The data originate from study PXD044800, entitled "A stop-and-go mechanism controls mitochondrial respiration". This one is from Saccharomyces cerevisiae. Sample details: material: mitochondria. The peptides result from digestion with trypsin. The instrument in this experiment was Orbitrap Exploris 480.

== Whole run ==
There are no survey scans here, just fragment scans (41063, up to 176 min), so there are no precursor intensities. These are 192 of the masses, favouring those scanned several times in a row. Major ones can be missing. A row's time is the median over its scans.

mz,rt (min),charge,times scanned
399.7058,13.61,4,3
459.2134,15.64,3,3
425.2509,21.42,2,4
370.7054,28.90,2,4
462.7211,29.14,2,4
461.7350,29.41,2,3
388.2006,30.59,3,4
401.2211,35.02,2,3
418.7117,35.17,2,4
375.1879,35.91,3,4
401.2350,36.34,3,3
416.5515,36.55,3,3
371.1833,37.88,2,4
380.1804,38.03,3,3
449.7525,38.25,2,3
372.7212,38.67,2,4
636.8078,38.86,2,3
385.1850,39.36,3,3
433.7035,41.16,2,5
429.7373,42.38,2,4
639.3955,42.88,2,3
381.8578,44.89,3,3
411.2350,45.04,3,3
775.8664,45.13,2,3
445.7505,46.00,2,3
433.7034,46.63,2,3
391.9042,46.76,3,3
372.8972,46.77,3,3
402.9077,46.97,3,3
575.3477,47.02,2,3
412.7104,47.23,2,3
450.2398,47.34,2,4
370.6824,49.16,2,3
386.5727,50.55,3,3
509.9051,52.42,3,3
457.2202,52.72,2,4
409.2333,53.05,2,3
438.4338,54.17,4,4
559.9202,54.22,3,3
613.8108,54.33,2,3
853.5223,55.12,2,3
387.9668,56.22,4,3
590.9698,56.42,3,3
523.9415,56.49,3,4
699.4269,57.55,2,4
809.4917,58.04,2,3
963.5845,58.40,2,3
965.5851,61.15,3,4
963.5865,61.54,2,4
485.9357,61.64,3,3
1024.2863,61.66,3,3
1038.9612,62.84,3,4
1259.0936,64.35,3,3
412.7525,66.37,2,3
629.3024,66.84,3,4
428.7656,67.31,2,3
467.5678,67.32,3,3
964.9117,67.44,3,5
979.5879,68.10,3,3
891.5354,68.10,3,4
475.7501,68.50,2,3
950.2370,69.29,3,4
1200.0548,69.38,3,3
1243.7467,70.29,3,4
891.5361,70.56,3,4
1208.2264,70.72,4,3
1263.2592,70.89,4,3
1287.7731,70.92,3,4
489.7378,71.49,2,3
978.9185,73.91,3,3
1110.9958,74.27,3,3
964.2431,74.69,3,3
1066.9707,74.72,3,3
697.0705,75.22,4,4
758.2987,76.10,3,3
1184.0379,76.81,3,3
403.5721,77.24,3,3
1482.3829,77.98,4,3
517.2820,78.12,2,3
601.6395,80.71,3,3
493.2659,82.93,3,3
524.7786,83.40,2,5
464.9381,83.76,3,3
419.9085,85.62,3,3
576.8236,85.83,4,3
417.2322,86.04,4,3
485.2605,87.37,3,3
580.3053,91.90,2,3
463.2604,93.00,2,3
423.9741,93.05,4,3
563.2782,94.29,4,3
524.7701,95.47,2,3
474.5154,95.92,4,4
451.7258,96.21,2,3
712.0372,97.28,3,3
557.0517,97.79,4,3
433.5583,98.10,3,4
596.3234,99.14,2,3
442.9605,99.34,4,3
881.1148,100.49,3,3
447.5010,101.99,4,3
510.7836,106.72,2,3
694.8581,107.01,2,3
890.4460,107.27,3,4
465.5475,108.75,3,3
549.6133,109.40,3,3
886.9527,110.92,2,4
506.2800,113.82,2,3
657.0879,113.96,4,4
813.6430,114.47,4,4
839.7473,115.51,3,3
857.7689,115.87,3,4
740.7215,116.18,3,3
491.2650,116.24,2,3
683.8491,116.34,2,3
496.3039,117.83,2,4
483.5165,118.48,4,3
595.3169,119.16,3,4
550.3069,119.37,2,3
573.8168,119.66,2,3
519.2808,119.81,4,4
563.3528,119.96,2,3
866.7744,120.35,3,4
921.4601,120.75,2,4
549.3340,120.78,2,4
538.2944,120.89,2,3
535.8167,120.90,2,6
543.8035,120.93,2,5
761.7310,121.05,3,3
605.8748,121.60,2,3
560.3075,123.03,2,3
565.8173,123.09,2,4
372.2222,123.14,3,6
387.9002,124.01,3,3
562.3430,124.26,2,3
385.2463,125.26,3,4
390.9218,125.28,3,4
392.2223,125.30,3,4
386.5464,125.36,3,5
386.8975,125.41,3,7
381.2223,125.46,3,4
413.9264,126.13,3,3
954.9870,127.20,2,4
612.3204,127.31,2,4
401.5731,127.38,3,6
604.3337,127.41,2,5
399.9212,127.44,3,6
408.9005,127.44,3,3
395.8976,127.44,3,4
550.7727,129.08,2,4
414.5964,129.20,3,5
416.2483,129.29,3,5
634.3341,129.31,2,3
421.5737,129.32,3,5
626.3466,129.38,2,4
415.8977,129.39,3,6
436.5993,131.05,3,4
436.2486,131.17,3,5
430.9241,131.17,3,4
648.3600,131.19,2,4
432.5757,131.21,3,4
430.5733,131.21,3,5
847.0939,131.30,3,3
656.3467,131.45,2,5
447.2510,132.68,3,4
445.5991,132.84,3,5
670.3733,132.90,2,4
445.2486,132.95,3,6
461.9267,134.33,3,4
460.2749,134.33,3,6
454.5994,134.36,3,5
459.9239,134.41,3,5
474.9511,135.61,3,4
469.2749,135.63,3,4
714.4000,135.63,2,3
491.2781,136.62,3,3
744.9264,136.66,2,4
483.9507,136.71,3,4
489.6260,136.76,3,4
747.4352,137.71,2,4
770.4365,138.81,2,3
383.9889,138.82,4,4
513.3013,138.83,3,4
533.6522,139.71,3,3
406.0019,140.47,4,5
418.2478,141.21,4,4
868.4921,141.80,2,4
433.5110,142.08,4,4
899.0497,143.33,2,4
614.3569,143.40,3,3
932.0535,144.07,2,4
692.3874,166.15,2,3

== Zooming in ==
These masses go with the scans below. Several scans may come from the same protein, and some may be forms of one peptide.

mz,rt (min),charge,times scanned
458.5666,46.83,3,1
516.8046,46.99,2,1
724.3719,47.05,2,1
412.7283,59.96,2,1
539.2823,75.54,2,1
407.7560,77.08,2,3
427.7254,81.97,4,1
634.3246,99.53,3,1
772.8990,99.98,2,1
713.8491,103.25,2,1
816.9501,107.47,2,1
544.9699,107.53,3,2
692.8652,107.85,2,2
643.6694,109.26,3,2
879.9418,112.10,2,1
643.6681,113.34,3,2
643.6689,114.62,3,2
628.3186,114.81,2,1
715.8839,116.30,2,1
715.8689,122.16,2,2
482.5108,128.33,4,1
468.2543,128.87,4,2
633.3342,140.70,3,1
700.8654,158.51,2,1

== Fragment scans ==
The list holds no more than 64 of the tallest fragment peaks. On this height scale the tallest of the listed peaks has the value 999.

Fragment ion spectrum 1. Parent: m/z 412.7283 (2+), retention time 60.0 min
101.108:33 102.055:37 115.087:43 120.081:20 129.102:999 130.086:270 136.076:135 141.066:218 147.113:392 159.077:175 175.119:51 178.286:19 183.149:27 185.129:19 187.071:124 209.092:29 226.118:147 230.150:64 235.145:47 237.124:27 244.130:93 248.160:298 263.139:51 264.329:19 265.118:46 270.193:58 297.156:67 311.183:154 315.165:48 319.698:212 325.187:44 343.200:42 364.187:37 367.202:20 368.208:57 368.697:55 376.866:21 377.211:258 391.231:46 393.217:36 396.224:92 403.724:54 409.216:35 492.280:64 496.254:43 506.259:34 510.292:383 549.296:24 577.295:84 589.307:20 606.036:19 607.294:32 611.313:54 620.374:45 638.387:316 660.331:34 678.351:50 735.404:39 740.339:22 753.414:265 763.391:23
Top hit: ADKVYTK - very strong, 98%
Source protein: Cytochrome b-c1 complex subunit 2, mitochondrial (QCR2, P07257)
Peak labels: 101.11 immonium K, 129.10 y(1)-H2O+, 130.09 y(1)-NH3+, 136.08 immonium Y, 147.11 y(1)+, 159.08 a(2)+, 187.07 b(2)+, 230.15 y(2)-H2O+, 235.15 internal VY-CO, 237.12 internal YT-CO, 244.13 internal DK, 248.16 y(2)+, 263.14 internal VY, 265.12 internal YT, 297.16 b(3)-H2O+, 311.18 y(5)-NH3++, 315.17 b(3)+, 319.70 y(5)++, 343.20 internal DKV, 364.19 internal VYT, 368.21 y(6)-H2O++, 368.70 y(6)-NH3++, 377.21 y(6)++, 391.23 internal KVY, 393.22 y(3)-H2O+, 396.22 b(4)-H2O+, 403.72 precursor-H2O++, 492.28 y(4)-H2O+, 506.26 internal DKVY, 510.29 y(4)+, 577.30 b(5)+, 620.37 y(5)-H2O+, 638.39 y(5)+, 660.33 b(6)-H2O+, 678.35 b(6)+, 735.40 y(6)-H2O+, 753.41 y(6)+

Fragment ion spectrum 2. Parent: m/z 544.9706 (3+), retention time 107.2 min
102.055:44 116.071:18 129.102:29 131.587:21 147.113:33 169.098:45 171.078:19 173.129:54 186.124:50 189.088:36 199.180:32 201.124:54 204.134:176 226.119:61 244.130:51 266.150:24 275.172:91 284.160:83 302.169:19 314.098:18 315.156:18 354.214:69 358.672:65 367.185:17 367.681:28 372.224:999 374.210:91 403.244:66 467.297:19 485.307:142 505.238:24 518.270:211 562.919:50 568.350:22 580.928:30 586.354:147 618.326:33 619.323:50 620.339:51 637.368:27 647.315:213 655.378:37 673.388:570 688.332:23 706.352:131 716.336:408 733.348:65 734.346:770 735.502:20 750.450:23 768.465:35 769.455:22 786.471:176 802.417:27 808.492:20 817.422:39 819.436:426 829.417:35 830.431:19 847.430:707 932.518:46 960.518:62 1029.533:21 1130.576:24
Top hit: RFVDESLLSTLPAGK - very strong, 99%
Source protein: Cytochrome b-c1 complex subunit 2, mitochondrial (QCR2, P07257)
Peak labels: 102.06 immonium E, 129.10 y(1)-H2O+, 147.11 y(1)+, 169.10 internal PA, 171.08 internal ST-H2O, 173.13 internal SL-CO, 186.12 y(2)-H2O+, 189.09 internal ST, 201.12 internal SL, 204.13 y(2)+, 226.12 internal PAG, 275.17 y(3)+, 284.16 internal LST-H2O, 302.17 internal LST, 315.16 b(5)-H2O++, 354.21 y(4)-H2O+, 358.67 b(6)-H2O++, 367.68 b(6)++, 372.22 y(4)+, 403.24 b(3)+, 485.31 y(5)+, 518.27 b(4)+, 568.35 y(6)-H2O+, 586.35 y(6)+, 619.32 a(5)+, 647.32 b(5)+, 655.38 y(7)-H2O+, 673.39 y(7)+, 706.35 a(6)+, 716.34 b(6)-H2O+, 734.35 b(6)+, 768.47 y(8)-H2O+, 786.47 y(8)+, 819.44 a(7)+, 829.42 b(7)-H2O+, 847.43 b(7)+, 932.52 a(8)+, 960.52 b(8)+, 1029.53 b(9)-H2O+, 1130.58 b(10)-H2O+

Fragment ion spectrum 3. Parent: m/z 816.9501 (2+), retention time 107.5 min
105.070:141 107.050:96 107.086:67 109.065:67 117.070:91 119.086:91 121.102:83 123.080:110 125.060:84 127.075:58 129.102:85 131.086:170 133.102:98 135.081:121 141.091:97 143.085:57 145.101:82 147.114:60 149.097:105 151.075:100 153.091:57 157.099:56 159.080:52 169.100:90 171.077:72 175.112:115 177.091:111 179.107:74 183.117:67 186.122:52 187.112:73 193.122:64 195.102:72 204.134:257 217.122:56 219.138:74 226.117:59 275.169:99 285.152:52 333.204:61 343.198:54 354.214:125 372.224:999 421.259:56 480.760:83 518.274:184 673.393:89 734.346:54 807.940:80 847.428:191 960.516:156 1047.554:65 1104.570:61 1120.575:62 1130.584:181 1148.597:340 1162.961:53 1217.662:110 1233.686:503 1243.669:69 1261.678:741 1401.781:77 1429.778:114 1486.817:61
Same neutral mass as scan 2, at another charge and at about the same time. Shared peaks include scan 2's b(6)+, b(7)+, b(8)+, y(1)+, y(2)+, y(3)+, y(4)+ and y(7)+.
Top hit: RFVDESLLSTLPAGK - very strong, 99%
Source protein: Cytochrome b-c1 complex subunit 2, mitochondrial (QCR2, P07257)
Peak labels: 129.10 y(1)-H2O+, 147.11 y(1)+, 186.12 y(2)-H2O+, 204.13 y(2)+, 226.12 internal PAG, 275.17 y(3)+, 354.21 y(4)-H2O+, 372.22 y(4)+, 480.76 b(8)++, 518.27 b(4)+, 673.39 y(7)+, 734.35 b(6)+, 807.94 precursor-H2O++, 847.43 b(7)+, 960.52 b(8)+, 1047.55 b(9)+, 1130.58 b(10)-H2O+, 1148.60 b(10)+, 1233.69 a(11)+, 1243.67 b(11)-H2O+, 1261.68 b(11)+, 1401.78 a(13)+, 1429.78 b(13)+, 1486.82 b(14)+

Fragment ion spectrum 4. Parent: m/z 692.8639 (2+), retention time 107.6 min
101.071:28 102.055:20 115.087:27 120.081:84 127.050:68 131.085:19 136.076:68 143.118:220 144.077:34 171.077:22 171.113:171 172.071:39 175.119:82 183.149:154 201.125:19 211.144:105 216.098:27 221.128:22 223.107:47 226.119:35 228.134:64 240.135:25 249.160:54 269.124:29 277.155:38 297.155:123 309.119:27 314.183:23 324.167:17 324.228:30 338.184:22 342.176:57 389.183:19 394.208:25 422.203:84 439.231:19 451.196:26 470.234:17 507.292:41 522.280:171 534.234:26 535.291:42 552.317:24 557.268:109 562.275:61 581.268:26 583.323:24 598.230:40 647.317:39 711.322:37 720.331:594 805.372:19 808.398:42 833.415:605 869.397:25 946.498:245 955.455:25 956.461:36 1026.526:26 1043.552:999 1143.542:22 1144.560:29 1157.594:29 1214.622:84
Top hit: GLGNPLLYDGVE[Dehydrated]R - moderate, 65% or GLGNPLLYD[Dehydrated]GVER - very weak, 25%
Same sequence; the site is what is uncertain.
Source protein: Cytochrome b-c1 complex subunit 2, mitochondrial (QCR2, P07257)
Peak labels (best match): 136.08 immonium Y, 143.12 a(2)+, 144.08 internal GN-CO, 171.11 b(2)+, 172.07 internal GN, 175.12 y(1)+, 183.15 internal PL-CO, 211.14 internal PL, 228.13 b(3)+, 249.16 internal LY-CO, 269.12 y(2)-NH3+, 277.16 internal LY, 314.18 a(4)+, 324.17 b(4)-H2O+, 324.23 internal PLL, 342.18 b(4)+, 422.20 b(5)-NH3+, 439.23 b(5)+, 522.28 y(9)++, 535.29 b(6)-NH3+, 552.32 b(6)+, 557.27 y(5)+, 720.33 y(6)+, 833.42 y(7)+, 946.50 y(8)+, 1026.53 y(9)-NH3+, 1043.55 y(9)+, 1157.59 y(10)+, 1214.62 y(11)+

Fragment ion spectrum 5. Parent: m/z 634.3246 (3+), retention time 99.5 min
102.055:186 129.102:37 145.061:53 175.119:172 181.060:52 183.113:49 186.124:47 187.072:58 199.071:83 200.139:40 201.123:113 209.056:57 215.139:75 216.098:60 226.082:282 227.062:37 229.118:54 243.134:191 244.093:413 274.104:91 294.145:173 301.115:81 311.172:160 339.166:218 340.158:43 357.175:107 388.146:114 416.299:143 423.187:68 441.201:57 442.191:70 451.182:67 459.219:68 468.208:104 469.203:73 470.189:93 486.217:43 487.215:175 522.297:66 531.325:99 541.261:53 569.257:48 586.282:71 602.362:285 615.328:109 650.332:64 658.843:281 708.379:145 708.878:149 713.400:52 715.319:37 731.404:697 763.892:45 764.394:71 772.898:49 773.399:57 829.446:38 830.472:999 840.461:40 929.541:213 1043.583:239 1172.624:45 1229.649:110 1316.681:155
Top hit: ENLEVSGENVVEADLKR - very strong, 99%
Source protein: Cytochrome b-c1 complex subunit 2, mitochondrial (QCR2, P07257)
Peak labels: 102.06 a(1)+, 145.06 internal SG, 175.12 y(1)+, 187.07 internal GE, 200.14 y(3)-NH3++, 201.12 internal EV-CO, 215.14 internal LE-CO, 216.10 a(2)+, 226.08 b(2)-H2O+, 229.12 internal EV, 243.13 internal LE, 244.09 b(2)+, 274.10 internal SGE, 301.12 internal GEN, 339.17 b(3)-H2O+, 357.18 b(3)+, 388.15 internal SGEN, 416.30 y(3)+, 468.21 b(4)-H2O+, 486.22 b(4)+, 522.30 y(9)++, 531.33 y(4)+, 602.36 y(5)+, 615.33 y(11)++, 650.33 y(12)-NH3++, 658.84 y(12)++, 708.38 y(13)++, 708.88 y(13)++ isotope, 713.40 y(6)-H2O+, 731.40 y(6)+, 763.89 y(14)-H2O++, 764.39 y(14)-H2O++ isotope, 772.90 y(14)++, 773.40 y(14)++ isotope, 829.45 y(15)++, 830.47 y(7)+, 929.54 y(8)+, 1043.58 y(9)+, 1172.62 y(10)+, 1229.65 y(11)+, 1316.68 y(12)+

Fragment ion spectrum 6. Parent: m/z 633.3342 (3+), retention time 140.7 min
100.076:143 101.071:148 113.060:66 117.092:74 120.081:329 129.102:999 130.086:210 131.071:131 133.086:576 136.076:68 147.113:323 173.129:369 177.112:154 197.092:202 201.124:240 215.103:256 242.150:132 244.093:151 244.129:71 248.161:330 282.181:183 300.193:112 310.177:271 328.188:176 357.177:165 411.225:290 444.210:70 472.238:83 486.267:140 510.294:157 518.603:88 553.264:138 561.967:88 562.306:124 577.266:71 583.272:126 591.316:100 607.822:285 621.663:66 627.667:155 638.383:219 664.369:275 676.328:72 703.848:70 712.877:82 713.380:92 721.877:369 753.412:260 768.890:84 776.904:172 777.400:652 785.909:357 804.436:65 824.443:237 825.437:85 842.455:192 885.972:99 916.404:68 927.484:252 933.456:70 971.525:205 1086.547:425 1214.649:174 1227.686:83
Compared with scan 1, the neutral mass is about 1073.54 Da heavier. The peaks in common include that scan's y(1)+, y(2)+, y(4)+, y(5)+ and y(6)+.
Top hit: [Formyl]-VSLQDIKDFADKVYTK - strong, 85%
Source protein: Cytochrome b-c1 complex subunit 2, mitochondrial (QCR2, P07257)
Peak labels: 100.08 a(1)+, 101.07 immonium Q, 120.08 immonium F, 129.10 y(1)-H2O+, 130.09 y(1)-NH3+, 136.08 immonium Y, 147.11 y(1)+, 173.13 internal SL-CO, 197.09 b(2)-H2O+, 201.12 internal SL, 215.10 b(2)+, 242.15 internal LQ, 244.09 internal QD, 244.13 internal KD, 248.16 y(2)+, 300.19 a(3)+, 310.18 b(3)-H2O+, 328.19 b(3)+, 357.18 internal LQD, 411.23 y(3)+, 444.21 internal SLQD, 472.24 internal DIKD, 486.27 y(8)++, 510.29 y(4)+, 553.26 b(5)-H2O+, 607.82 y(10)++, 627.67 precursor-NH3+++, 638.38 y(5)+, 664.37 y(11)++, 712.88 y(12)-H2O++, 713.38 y(12)-NH3++, 721.88 y(12)++, 753.41 y(6)+, 776.90 y(13)-H2O++, 777.40 y(13)-NH3++, 785.91 y(13)++, 824.44 y(7)+, 842.46 y(14)++, 885.97 y(15)++, 927.48 b(8)+, 971.53 y(8)+, 1086.55 y(9)+, 1214.65 y(10)+

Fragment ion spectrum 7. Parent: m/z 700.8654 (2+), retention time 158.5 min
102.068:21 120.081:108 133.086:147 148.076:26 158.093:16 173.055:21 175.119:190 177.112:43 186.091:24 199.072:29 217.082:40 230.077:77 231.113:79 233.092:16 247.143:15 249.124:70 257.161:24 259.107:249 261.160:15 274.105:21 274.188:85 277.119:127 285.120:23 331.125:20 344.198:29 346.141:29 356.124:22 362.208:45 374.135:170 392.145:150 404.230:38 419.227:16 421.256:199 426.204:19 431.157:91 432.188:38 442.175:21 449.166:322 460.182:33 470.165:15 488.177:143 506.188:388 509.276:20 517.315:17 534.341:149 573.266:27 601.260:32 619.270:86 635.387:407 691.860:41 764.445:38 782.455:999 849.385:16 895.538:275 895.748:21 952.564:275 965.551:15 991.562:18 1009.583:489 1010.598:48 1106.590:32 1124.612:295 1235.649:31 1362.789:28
Top hit: [Formyl]-FTDGGLFTLFVR - moderate, 70% or FT[Formyl]DGGLFTLFVR - very weak, 20%
Same sequence; the site is what is uncertain.
Source protein: Cytochrome b-c1 complex subunit 2, mitochondrial (QCR2, P07257)
Peak labels (best match): 120.08 immonium F, 148.08 a(1)+, 158.09 y(1)-NH3+, 173.06 internal DG, 175.12 y(1)+, 199.07 internal TD-H2O, 217.08 internal TD, 230.08 internal DGG, 247.14 internal FV, 249.12 a(2)+, 257.16 y(2)-NH3+, 259.11 b(2)-H2O+, 261.16 internal LF, 274.11 internal TDG, 274.19 y(2)+, 277.12 b(2)+, 331.13 internal TDGG, 344.20 internal LFT-H2O, 362.21 internal LFT, 374.14 b(3)-H2O+, 392.15 b(3)+, 404.23 y(3)-NH3+, 419.23 internal GLFT, 421.26 y(3)+, 431.16 b(4)-H2O+, 449.17 b(4)+, 488.18 b(5)-H2O+, 506.19 b(5)+, 509.28 internal FTLF, 517.32 y(4)-NH3+, 534.34 y(4)+, 601.26 b(6)-H2O+, 619.27 b(6)+, 635.39 y(5)+, 691.86 precursor-H2O++, 764.45 y(6)-H2O+, 782.46 y(6)+, 849.39 b(8)-H2O+, 895.54 y(7)+, 952.56 y(8)+, 1009.58 y(9)+, 1106.59 y(10)-H2O+, 1124.61 y(10)+

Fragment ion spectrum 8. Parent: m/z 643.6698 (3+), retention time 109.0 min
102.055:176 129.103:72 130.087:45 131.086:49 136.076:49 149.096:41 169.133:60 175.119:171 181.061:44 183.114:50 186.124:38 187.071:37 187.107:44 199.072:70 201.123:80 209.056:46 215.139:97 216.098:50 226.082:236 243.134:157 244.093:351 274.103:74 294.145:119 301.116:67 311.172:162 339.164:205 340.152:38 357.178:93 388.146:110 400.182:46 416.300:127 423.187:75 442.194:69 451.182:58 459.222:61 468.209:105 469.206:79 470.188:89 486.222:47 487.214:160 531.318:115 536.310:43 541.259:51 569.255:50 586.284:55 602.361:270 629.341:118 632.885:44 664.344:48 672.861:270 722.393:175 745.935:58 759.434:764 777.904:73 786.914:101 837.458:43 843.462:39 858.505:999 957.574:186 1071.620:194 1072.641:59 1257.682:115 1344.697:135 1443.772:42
Top hit: no confident match

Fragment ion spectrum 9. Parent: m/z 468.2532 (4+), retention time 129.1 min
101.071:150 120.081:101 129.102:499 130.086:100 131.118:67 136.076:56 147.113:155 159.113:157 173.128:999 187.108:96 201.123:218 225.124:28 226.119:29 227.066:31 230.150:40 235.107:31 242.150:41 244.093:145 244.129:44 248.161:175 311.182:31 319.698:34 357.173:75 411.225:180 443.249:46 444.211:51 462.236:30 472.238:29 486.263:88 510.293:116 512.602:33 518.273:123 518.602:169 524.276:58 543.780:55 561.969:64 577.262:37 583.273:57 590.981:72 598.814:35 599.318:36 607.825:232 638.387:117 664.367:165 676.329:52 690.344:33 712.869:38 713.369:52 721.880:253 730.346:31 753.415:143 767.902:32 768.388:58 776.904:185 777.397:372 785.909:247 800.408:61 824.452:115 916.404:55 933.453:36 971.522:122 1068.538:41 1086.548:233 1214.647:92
Compared with scan 6, this peptide measures about 28.00 Da lighter. Recurring here: scan 6's y(8)+, y(8)++, y(9)+, y(10)+, y(10)++, y(11)++, y(12)++ and y(13)++. Shifted by that mass: that scan's b(2)+ to 187.11.
Top hit: VSLQDIKDFADKVYTK - very strong, 99%
Source protein: Cytochrome b-c1 complex subunit 2, mitochondrial (QCR2, P07257)
Peak labels: 101.07 immonium Q, 120.08 immonium F, 129.10 y(1)-H2O+, 130.09 y(1)-NH3+, 136.08 immonium Y, 147.11 y(1)+, 159.11 a(2)+, 173.13 internal SL-CO, 187.11 b(2)+, 201.12 internal SL, 230.15 y(2)-H2O+, 242.15 internal LQ, 244.09 internal QD, 244.13 internal KD, 248.16 y(2)+, 311.18 y(5)-NH3++, 319.70 y(5)++, 411.23 y(3)+, 443.25 y(11)+++, 444.21 internal SLQD, 462.24 internal KDFA, 472.24 internal DIKD, 486.26 y(8)++, 510.29 y(4)+, 524.28 y(13)+++, 543.78 y(9)++, 561.97 y(14)+++, 590.98 y(15)+++, 598.81 y(10)-H2O++, 599.32 y(10)-NH3++, 607.83 y(10)++, 638.39 y(5)+, 664.37 y(11)++, 712.87 y(12)-H2O++, 713.37 y(12)-NH3++, 721.88 y(12)++, 753.42 y(6)+, 776.90 y(13)-H2O++, 777.40 y(13)-NH3++, 785.91 y(13)++, 824.45 y(7)+, 971.52 y(8)+, 1068.54 y(9)-H2O+, 1086.55 y(9)+, 1214.65 y(10)+

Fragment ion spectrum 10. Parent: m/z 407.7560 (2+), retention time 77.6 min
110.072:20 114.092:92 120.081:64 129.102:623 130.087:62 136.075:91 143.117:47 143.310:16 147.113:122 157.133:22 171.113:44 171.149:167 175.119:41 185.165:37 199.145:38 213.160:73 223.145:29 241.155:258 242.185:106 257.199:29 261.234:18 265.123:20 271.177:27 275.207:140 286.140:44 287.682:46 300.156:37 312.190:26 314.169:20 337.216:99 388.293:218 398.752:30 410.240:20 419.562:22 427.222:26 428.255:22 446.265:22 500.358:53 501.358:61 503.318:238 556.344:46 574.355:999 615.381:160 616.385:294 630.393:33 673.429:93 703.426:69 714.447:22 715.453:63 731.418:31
Top hit: [Formyl]-IVADLKK - moderate, 75%
Source protein: Cytochrome b-c1 complex subunit 2, mitochondrial (QCR2, P07257), if the peptide is right
Peak labels: 114.09 a(1)+, 129.10 y(1)-H2O+, 130.09 y(1)-NH3+, 143.12 internal VA-CO, 147.11 y(1)+, 171.11 internal VA, 213.16 a(2)+, 223.15 b(2)-H2O+, 241.16 b(2)+, 242.19 internal LK, 257.20 y(2)-H2O+, 275.21 y(2)+, 286.14 internal VAD, 287.68 y(5)++, 300.16 internal ADL, 312.19 b(3)+, 337.22 y(6)++, 388.29 y(3)+, 398.75 precursor-H2O++, 427.22 b(4)+, 503.32 y(4)+, 556.34 y(5)-H2O+, 574.36 y(5)+, 673.43 y(6)+

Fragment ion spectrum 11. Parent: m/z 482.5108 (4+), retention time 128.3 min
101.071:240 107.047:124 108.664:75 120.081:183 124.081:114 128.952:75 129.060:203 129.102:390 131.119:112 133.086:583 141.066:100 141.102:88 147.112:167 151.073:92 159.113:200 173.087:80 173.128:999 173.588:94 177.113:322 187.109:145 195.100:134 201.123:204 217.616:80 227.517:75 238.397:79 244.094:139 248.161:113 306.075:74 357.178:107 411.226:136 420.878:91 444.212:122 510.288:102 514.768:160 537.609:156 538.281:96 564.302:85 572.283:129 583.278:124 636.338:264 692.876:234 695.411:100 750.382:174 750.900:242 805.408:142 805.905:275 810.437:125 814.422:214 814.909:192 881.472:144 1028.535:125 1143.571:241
Against scan 9, this peptide measures about 57.03 Da heavier. Shared peaks include scan 9's b(2)+, y(1)+, y(2)+, y(3)+ and y(4)+. Moved by the same mass, divided by the ion's charge: scan 9's y(5)+ to 695.41, y(6)+ to 810.44, y(7)+ to 881.47, y(8)+ to 1028.54, y(8)++ to 514.77.
Top hit: VSLQDIKDFADK[Carbamidomethyl]VYTK - strong, 90%
Source protein: Cytochrome b-c1 complex subunit 2, mitochondrial (QCR2, P07257)
Peak labels: 101.07 immonium Q, 120.08 immonium F, 129.10 y(1)-H2O+, 147.11 y(1)+, 159.11 a(2)+, 187.11 b(2)+, 248.16 y(2)+, 357.18 internal LQD, 411.23 y(3)+, 444.21 internal SLQD, 510.29 y(4)+, 514.77 y(8)++, 572.28 y(9)++, 636.34 y(10)++, 692.88 y(11)++, 695.41 y(5)+, 750.38 y(12)++, 805.41 y(13)-H2O++, 805.91 y(13)-NH3++, 810.44 y(6)+, 814.42 y(13)++, 881.47 y(7)+, 1028.54 y(8)+, 1143.57 y(9)+

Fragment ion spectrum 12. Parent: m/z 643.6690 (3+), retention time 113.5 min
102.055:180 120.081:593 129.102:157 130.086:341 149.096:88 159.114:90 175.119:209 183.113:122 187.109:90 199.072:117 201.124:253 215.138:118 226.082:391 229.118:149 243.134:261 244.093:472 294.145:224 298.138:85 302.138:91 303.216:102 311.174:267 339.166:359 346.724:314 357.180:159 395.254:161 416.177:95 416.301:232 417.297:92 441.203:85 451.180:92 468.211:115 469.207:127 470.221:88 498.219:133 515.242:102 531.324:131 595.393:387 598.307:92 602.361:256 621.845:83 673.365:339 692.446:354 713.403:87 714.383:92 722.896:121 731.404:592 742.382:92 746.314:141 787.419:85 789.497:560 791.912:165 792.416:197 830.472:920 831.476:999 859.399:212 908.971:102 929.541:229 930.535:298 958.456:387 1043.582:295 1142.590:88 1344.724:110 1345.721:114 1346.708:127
Top hit: ENLE[Methyl]VSGE[Methyl]NVVEADLKR - very weak, 35%
Source protein: Cytochrome b-c1 complex subunit 2, mitochondrial (QCR2, P07257), if the peptide is right
Peak labels: 102.06 a(1)+, 175.12 y(1)+, 226.08 b(2)-H2O+, 244.09 b(2)+, 303.22 y(2)+, 339.17 b(3)-H2O+, 357.18 b(3)+, 416.30 y(3)+, 531.32 y(4)+, 602.36 y(5)+, 714.38 y(6)-NH3+, 731.40 y(6)+, 830.47 y(7)+, 929.54 y(8)+, 1043.58 y(9)+

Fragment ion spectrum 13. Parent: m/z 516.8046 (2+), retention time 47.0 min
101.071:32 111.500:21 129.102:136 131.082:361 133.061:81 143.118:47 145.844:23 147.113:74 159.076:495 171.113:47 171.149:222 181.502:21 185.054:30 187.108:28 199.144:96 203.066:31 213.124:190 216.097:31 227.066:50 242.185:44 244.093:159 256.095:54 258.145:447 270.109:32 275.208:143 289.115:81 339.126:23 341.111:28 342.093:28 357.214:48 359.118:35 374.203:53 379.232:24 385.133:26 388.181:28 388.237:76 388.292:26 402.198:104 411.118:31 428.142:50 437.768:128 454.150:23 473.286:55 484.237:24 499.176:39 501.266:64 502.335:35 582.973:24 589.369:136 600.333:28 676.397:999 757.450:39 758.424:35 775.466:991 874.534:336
Top hit: SAVVSSNIKK - very strong, 99%
Source protein: Cytochrome b-c1 complex subunit 2, mitochondrial (QCR2, P07257)
Peak labels: 129.10 y(1)-H2O+, 131.08 a(2)+, 143.12 internal AV-CO, 147.11 y(1)+, 159.08 b(2)+, 171.11 internal AV, 171.15 internal VV-CO, 187.11 internal VS, 199.14 internal VV, 242.19 internal IK, 258.15 b(3)+, 275.21 y(2)+, 289.12 internal SSN, 357.21 b(4)+, 379.23 y(7)-H2O++, 388.18 internal VSSN, 388.24 y(7)++, 388.29 y(3)+, 402.20 internal SSNI, 437.77 y(8)++, 473.29 y(9)++, 502.34 y(4)+, 589.37 y(5)+, 676.40 y(6)+, 757.45 y(7)-H2O+, 775.47 y(7)+, 874.53 y(8)+

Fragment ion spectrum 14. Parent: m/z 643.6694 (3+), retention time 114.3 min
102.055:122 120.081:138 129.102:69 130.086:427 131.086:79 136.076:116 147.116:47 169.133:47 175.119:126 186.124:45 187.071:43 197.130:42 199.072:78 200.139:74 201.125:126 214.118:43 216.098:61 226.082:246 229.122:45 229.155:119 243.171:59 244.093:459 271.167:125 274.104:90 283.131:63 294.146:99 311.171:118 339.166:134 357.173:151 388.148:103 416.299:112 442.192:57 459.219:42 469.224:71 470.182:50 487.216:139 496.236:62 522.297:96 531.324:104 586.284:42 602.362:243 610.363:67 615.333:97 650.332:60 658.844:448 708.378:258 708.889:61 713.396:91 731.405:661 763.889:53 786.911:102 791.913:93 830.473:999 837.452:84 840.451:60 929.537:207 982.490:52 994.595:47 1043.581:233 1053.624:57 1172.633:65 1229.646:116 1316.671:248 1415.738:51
Top hit: not identified

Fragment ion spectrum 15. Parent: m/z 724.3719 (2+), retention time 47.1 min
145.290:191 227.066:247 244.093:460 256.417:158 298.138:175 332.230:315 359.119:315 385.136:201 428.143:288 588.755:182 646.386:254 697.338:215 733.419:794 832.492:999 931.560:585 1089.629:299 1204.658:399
Top hit: DQDSAVVSSNIK[Carbamidomethyl]K - moderate, 70%
Source protein: Cytochrome b-c1 complex subunit 2, mitochondrial (QCR2, P07257), if the peptide is right
Peak labels: 227.07 b(2)-NH3+, 244.09 b(2)+, 332.23 y(2)+, 359.12 b(3)+, 428.14 b(4)-H2O+, 646.39 y(5)+, 733.42 y(6)+, 832.49 y(7)+, 931.56 y(8)+, 1089.63 y(10)+, 1204.66 y(11)+

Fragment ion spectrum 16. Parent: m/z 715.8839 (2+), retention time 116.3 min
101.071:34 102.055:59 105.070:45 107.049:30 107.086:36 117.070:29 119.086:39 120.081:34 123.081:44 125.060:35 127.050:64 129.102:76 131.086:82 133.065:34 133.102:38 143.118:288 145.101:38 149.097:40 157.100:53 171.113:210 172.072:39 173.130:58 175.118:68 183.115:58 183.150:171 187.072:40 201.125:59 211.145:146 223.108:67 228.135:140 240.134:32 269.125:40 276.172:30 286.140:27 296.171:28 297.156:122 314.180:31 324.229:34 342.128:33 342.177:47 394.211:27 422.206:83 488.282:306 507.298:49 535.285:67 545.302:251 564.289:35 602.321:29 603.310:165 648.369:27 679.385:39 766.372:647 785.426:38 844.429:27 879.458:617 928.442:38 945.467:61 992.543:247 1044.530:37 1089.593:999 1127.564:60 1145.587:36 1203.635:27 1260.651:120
Top hit: GLGNPLLYD[Methyl]GVE[Methyl]R - weak, 55% or GLGNPLLYDGVE[Methyl]R[Methyl] - very weak, 35%
Same sequence; the site is what is uncertain.
Source protein: Cytochrome b-c1 complex subunit 2, mitochondrial (QCR2, P07257)
Peak labels (best match): 143.12 a(2)+, 171.11 b(2)+, 172.07 internal GN, 175.12 y(1)+, 183.15 internal PL-CO, 187.07 internal D[Methyl]G, 211.15 internal PL, 228.14 b(3)+, 269.13 internal GNP, 286.14 internal D[Methyl]GV, 314.18 a(4)+, 324.23 internal PLL, 342.18 b(4)+, 422.21 b(5)-NH3+, 535.29 b(6)-NH3+, 545.30 y(9)++, 602.32 y(10)++, 603.31 y(5)+, 648.37 b(7)-NH3+, 766.37 y(6)+, 879.46 y(7)+, 992.54 y(8)+, 1089.59 y(9)+, 1203.64 y(10)+, 1260.65 y(11)+

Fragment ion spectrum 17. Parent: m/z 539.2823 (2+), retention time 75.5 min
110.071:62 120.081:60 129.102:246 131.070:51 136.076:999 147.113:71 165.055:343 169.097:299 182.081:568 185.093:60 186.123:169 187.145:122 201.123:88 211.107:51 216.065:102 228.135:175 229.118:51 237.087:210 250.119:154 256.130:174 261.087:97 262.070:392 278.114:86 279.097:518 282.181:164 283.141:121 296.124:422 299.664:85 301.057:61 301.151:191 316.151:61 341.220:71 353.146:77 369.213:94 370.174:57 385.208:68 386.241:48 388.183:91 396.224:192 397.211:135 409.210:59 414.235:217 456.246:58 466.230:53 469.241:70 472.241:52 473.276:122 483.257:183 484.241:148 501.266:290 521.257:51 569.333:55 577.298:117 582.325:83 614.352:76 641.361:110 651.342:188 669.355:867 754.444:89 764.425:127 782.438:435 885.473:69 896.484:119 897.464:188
Top hit: GKDLSPAINY - very strong, 99%
Source protein: Cytochrome b-c1 complex subunit 2, mitochondrial (QCR2, P07257)
Peak labels: 136.08 immonium Y, 169.10 b(2)-NH3+, 182.08 y(1)+, 185.09 internal SP, 186.12 b(2)+, 201.12 internal LS, 228.14 internal IN, 229.12 internal DL, 256.13 internal SPA, 278.11 y(2)-H2O+, 279.10 y(2)-NH3+, 282.18 internal PAI, 283.14 b(3)-H2O+, 296.12 y(2)+, 299.66 b(6)++, 301.15 b(3)+, 316.15 internal DLS, 369.21 internal LSPA, 386.24 a(4)+, 396.22 b(4)-H2O+, 397.21 b(4)-NH3+, 409.21 y(3)+, 414.24 b(4)+, 473.28 a(5)+, 483.26 b(5)-H2O+, 484.24 b(5)-NH3+, 501.27 b(5)+, 577.30 y(5)+, 641.36 a(7)+, 651.34 b(7)-H2O+, 669.36 b(7)+, 754.44 a(8)+, 764.43 b(8)-H2O+, 782.44 b(8)+, 896.48 b(9)+

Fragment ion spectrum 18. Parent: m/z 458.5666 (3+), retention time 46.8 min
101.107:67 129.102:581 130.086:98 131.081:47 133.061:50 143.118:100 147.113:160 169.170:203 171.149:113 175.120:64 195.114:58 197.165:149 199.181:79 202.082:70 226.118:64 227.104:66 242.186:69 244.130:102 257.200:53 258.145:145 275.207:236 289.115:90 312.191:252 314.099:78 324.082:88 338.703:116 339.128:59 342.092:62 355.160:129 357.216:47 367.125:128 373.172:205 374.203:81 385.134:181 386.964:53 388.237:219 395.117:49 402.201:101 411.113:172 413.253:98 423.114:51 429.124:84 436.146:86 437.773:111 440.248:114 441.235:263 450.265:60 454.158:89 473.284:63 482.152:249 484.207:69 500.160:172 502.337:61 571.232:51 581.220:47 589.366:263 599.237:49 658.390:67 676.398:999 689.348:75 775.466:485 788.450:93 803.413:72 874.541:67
Compared with scan 13, this peptide measures about 341.08 Da heavier. The peaks in common include scan 13's y(4)+, y(5)+, y(6)+, y(7)+, y(7)++, y(8)+, y(8)++ and y(9)++. Moved by the same mass: scan 13's b(2)+ to 500.16 (b(5)+ here), b(3)+ to 599.24 (b(6)+ here).
Top hit: DQ[Ammonia-loss]DSAVVSSNIKK - moderate, 70%
Source protein: Cytochrome b-c1 complex subunit 2, mitochondrial (QCR2, P07257), if the peptide is right
Peak labels: 101.11 immonium K, 129.10 y(1)-H2O+, 130.09 y(1)-NH3+, 147.11 y(1)+, 202.08 internal SN, 242.19 internal IK, 258.15 internal SAV, 275.21 y(2)+, 289.12 internal SSN, 314.10 a(3)+, 324.08 b(3)-H2O+, 338.70 y(6)++, 342.09 b(3)+, 357.22 internal SAVV, 373.17 internal DSAV, 385.13 internal Q[Ammonia-loss]DSA, 388.24 y(7)++, 402.20 internal SSNI, 411.11 b(4)-H2O+, 429.12 b(4)+, 437.77 y(8)++, 473.28 y(9)++, 482.15 b(5)-H2O+, 500.16 b(5)+, 502.34 y(4)+, 571.23 a(6)+, 581.22 b(6)-H2O+, 589.37 y(5)+, 599.24 b(6)+, 658.39 y(6)-H2O+, 676.40 y(6)+, 775.47 y(7)+, 874.54 y(8)+

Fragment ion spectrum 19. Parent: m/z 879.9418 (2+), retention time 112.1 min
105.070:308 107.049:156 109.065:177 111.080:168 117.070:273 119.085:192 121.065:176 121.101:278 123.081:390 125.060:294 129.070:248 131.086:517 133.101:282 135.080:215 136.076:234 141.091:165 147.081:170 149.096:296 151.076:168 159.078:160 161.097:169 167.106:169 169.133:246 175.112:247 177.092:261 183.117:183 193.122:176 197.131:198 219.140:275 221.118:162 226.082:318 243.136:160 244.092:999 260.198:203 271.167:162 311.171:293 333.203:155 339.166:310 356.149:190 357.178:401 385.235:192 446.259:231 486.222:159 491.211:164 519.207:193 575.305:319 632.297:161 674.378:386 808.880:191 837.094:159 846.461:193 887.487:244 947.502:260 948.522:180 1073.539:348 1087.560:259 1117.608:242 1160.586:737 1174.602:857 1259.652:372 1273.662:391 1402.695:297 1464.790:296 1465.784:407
Compared with scan 5, this peptide measures about 142.08 Da lighter. Recurring here: scan 5's b(2)+, b(3)+ and b(4)+. Moved by the same mass: that scan's y(11)+ to 1087.56 (y(10)+ here), y(12)+ to 1174.60 (y(11)+ here).
Top hit: ENLEVSGE[Methyl]NVVEADLK - strong, 85%
Source protein: Cytochrome b-c1 complex subunit 2, mitochondrial (QCR2, P07257)
Peak labels: 226.08 b(2)-H2O+, 244.09 b(2)+, 260.20 y(2)+, 339.17 b(3)-H2O+, 357.18 b(3)+, 446.26 y(4)+, 486.22 b(4)+, 575.31 y(5)+, 674.38 y(6)+, 887.49 y(8)+, 1087.56 y(10)+, 1174.60 y(11)+, 1273.66 y(12)+, 1402.70 y(13)+

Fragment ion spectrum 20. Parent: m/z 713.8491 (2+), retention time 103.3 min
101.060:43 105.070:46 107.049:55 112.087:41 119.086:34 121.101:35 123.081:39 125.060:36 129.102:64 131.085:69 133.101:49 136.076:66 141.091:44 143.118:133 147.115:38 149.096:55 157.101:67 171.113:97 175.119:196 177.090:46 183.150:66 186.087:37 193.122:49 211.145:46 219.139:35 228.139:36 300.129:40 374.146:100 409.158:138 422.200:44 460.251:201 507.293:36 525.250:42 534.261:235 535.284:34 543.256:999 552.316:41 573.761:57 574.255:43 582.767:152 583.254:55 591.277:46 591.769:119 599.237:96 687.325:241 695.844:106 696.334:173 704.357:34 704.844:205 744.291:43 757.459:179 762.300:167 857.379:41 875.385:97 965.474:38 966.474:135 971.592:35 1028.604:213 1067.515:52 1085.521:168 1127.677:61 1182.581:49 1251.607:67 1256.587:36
Top hit: GLGNPLLYDGVER + an aluminium ion in place of three protons (+23.958 Da) (site open) - strong, 90%
Source protein: Cytochrome b-c1 complex subunit 2, mitochondrial (QCR2, P07257)
Peak labels: 112.09 immonium R-NH3, 136.08 immonium Y, 143.12 a(2)+, 171.11 b(2)+, 175.12 y(1)+, 183.15 internal PL-CO, 211.15 internal PL, 422.20 b(5)-NH3+, 460.25 y(4)+, 534.26 y(9)-H2O++, 535.28 b(6)-NH3+, 552.32 b(6)+, 591.28 y(10)-H2O++, 591.77 y(10)-NH3++, 599.24 y(5)+, 704.84 precursor-H2O++, 744.29 y(6)-H2O+, 762.30 y(6)+, 857.38 y(7)-H2O+, 875.39 y(7)+, 1067.52 y(9)-H2O+, 1085.52 y(9)+, 1256.59 y(11)+

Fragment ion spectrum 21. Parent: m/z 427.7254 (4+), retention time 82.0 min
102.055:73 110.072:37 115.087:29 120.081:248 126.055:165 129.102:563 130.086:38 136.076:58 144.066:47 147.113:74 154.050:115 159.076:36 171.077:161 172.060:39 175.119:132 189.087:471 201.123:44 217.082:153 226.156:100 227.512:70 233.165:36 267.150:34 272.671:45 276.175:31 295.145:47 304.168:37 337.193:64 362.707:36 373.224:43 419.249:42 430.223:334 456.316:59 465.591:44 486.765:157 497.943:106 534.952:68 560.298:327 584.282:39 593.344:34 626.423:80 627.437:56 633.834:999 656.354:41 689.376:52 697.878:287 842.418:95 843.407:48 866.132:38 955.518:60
Top hit: SEPKFFLGEENRVR - very strong, 99%
Source protein: Cytochrome b-c1 complex subunit 2, mitochondrial (QCR2, P07257)
Peak labels: 102.06 immonium E, 120.08 immonium F, 175.12 y(1)+, 189.09 a(2)+, 217.08 b(2)+, 226.16 internal PK, 267.15 internal FF-CO, 272.67 y(4)++, 295.15 internal FF, 337.19 y(5)++, 373.22 internal PKF, 430.22 y(7)++, 465.59 y(11)+++, 486.77 y(8)++, 497.94 y(12)+++, 560.30 y(9)++, 633.83 y(10)++, 656.35 y(5)-NH3+, 689.38 y(11)-NH3++, 697.88 y(11)++, 842.42 y(7)-NH3+

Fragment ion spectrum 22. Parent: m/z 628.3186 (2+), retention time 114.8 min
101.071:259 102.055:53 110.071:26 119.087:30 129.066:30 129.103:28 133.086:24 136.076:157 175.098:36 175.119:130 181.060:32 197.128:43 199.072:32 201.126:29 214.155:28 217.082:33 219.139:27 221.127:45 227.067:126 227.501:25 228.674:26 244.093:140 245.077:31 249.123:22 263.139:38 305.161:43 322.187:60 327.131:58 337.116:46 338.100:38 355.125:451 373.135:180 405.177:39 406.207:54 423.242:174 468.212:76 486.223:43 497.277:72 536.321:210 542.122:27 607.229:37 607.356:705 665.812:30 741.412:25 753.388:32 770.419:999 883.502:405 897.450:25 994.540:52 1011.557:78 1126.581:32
Top hit: EDQLYAITFR - very strong, 99%
Source protein: Cytochrome b-c1 complex subunit 2, mitochondrial (QCR2, P07257)
Peak labels: 101.07 immonium Q, 102.06 a(1)+, 136.08 immonium Y, 175.12 y(1)+, 217.08 a(2)+, 221.13 internal TF-CO, 227.07 b(2)-H2O+, 244.09 internal DQ, 245.08 b(2)+, 249.12 internal TF, 305.16 y(2)-NH3+, 322.19 y(2)+, 355.13 b(3)-H2O+, 373.14 b(3)+, 406.21 y(3)-NH3+, 468.21 b(4)-H2O+, 486.22 b(4)+, 497.28 y(8)-H2O++, 536.32 y(4)+, 607.36 y(5)+, 753.39 y(6)-NH3+, 770.42 y(6)+, 883.50 y(7)+, 994.54 y(8)-NH3+, 1011.56 y(8)+, 1126.58 y(9)+

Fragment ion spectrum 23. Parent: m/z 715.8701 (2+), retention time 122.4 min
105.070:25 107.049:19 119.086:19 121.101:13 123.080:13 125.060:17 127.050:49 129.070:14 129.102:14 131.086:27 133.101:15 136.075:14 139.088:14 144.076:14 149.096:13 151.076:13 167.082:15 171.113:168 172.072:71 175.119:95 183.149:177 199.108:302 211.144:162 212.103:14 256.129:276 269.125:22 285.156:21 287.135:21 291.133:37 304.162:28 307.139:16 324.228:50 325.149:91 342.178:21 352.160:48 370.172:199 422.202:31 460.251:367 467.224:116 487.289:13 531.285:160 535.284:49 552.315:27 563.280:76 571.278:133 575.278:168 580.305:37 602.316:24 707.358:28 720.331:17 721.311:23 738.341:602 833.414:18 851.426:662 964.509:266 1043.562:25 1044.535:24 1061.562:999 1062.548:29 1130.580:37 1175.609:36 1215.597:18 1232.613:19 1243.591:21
Top hit: [Formyl]-GLGNPLLYDGVER - strong, 85%
Source protein: Cytochrome b-c1 complex subunit 2, mitochondrial (QCR2, P07257)
Peak labels: 136.08 immonium Y, 144.08 internal GN-CO, 171.11 a(2)+, 172.07 internal GN, 175.12 y(1)+, 183.15 internal PL-CO, 199.11 b(2)+, 211.14 internal PL, 212.10 internal NP, 256.13 b(3)+, 269.13 internal GNP, 285.16 internal LGN, 287.14 y(2)-NH3+, 304.16 y(2)+, 324.23 internal PLL, 342.18 a(4)+, 352.16 b(4)-H2O+, 370.17 b(4)+, 460.25 y(4)+, 467.22 b(5)+, 487.29 internal PLLY, 531.29 y(9)++, 552.32 a(6)+, 563.28 b(6)-NH3+, 575.28 y(5)+, 580.31 b(6)+, 602.32 internal PLLYD, 707.36 precursor-NH3++, 720.33 y(6)-H2O+, 721.31 y(6)-NH3+, 738.34 y(6)+, 833.41 y(7)-H2O+, 851.43 y(7)+, 964.51 y(8)+, 1043.56 y(9)-H2O+, 1044.54 y(9)-NH3+, 1061.56 y(9)+, 1175.61 y(10)+, 1215.60 y(11)-NH3+

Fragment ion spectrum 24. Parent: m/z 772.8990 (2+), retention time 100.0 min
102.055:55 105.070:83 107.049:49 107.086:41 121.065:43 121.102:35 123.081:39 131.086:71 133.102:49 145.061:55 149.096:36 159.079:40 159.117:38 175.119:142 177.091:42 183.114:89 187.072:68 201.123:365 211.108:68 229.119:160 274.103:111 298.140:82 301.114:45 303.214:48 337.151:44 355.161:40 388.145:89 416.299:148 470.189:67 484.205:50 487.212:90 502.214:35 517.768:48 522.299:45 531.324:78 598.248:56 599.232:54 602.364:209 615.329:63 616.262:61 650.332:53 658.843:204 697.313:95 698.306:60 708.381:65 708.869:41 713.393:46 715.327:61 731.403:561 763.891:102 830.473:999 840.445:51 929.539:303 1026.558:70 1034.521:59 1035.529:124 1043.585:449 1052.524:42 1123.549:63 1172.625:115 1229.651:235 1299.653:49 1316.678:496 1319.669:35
Relative to scan 5, this peptide measures about 356.17 Da lighter. Recurring here: that scan's y(9)+, y(9)++, y(10)+, y(11)+, y(11)++, y(12)+, y(12)++ and y(13)++.
Top hit: EVSGENVVEADLKR - very strong, 99%
Source protein: Cytochrome b-c1 complex subunit 2, mitochondrial (QCR2, P07257)
Peak labels: 102.06 a(1)+, 145.06 internal SG, 175.12 y(1)+, 187.07 internal GE, 201.12 a(2)+, 211.11 b(2)-H2O+, 229.12 b(2)+, 274.10 internal SGE, 298.14 b(3)-H2O+, 301.11 internal GEN, 303.21 y(2)+, 355.16 b(4)-H2O+, 388.15 internal SGEN, 416.30 y(3)+, 484.21 b(5)-H2O+, 502.21 b(5)+, 522.30 y(9)++, 531.32 y(4)+, 598.25 b(6)-H2O+, 599.23 b(6)-NH3+, 602.36 y(5)+, 615.33 y(11)++, 616.26 b(6)+, 650.33 y(12)-NH3++, 658.84 y(12)++, 697.31 b(7)-H2O+, 698.31 b(7)-NH3+, 708.38 y(13)++, 713.39 y(6)-H2O+, 715.33 b(7)+, 731.40 y(6)+, 763.89 precursor-H2O++, 830.47 y(7)+, 929.54 y(8)+, 1026.56 y(9)-NH3+, 1043.59 y(9)+, 1172.63 y(10)+, 1229.65 y(11)+, 1299.65 y(12)-NH3+, 1316.68 y(12)+

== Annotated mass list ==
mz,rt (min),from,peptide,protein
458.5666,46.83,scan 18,DQ[Ammonia-loss]DSAVVSSNIKK (uncertain),"QCR2, if the peptide is right"
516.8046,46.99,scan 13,SAVVSSNIKK,QCR2
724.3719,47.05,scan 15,DQDSAVVSSNIK[Carbamidomethyl]K (uncertain),"QCR2, if the peptide is right"
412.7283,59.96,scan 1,ADKVYTK,QCR2
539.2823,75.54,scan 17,GKDLSPAINY,QCR2
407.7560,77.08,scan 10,[Formyl]-IVADLKK (uncertain),"QCR2, if the peptide is right"
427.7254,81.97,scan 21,SEPKFFLGEENRVR,QCR2
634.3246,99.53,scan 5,ENLEVSGENVVEADLKR,QCR2
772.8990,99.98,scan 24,EVSGENVVEADLKR,QCR2
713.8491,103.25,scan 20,"GLGNPLLYDGVER and an aluminium ion in place of three protons (+23.958 Da), position not fixed by the fragments",QCR2
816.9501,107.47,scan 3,RFVDESLLSTLPAGK,QCR2
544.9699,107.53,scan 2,RFVDESLLSTLPAGK,QCR2
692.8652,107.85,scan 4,GLGNPLLYDGVE[Dehydrated]R (site uncertain),QCR2
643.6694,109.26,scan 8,no label,-
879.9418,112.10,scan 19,ENLEVSGE[Methyl]NVVEADLK,QCR2
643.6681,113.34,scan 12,ENLE[Methyl]VSGE[Methyl]NVVEADLKR (only a guess),"QCR2, if the peptide is right"
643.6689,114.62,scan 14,no label,-
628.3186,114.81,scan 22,EDQLYAITFR,QCR2
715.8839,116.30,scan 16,GLGNPLLYD[Methyl]GVE[Methyl]R (site uncertain),QCR2
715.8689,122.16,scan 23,[Formyl]-GLGNPLLYDGVER,QCR2
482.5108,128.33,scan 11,VSLQDIKDFADK[Carbamidomethyl]VYTK,QCR2
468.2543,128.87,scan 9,VSLQDIKDFADKVYTK,QCR2
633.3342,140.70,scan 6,[Formyl]-VSLQDIKDFADKVYTK,QCR2
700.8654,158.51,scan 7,[Formyl]-FTDGGLFTLFVR (site uncertain),QCR2

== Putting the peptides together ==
- Scans 1, 2, 3, 4, 5, 6, 7, 9, 11, 13, 16, 17, 19, 20, 21, 22, 23 and 24: 12 peptides of Cytochrome b-c1 complex subunit 2, mitochondrial (QCR2, P07257). These scans cover residues 143-152, 154-213, 219-232, 279-290, 294-303 and 311-320 of its 368 residues. Scans 10, 12, 15 and 18 may belong here too.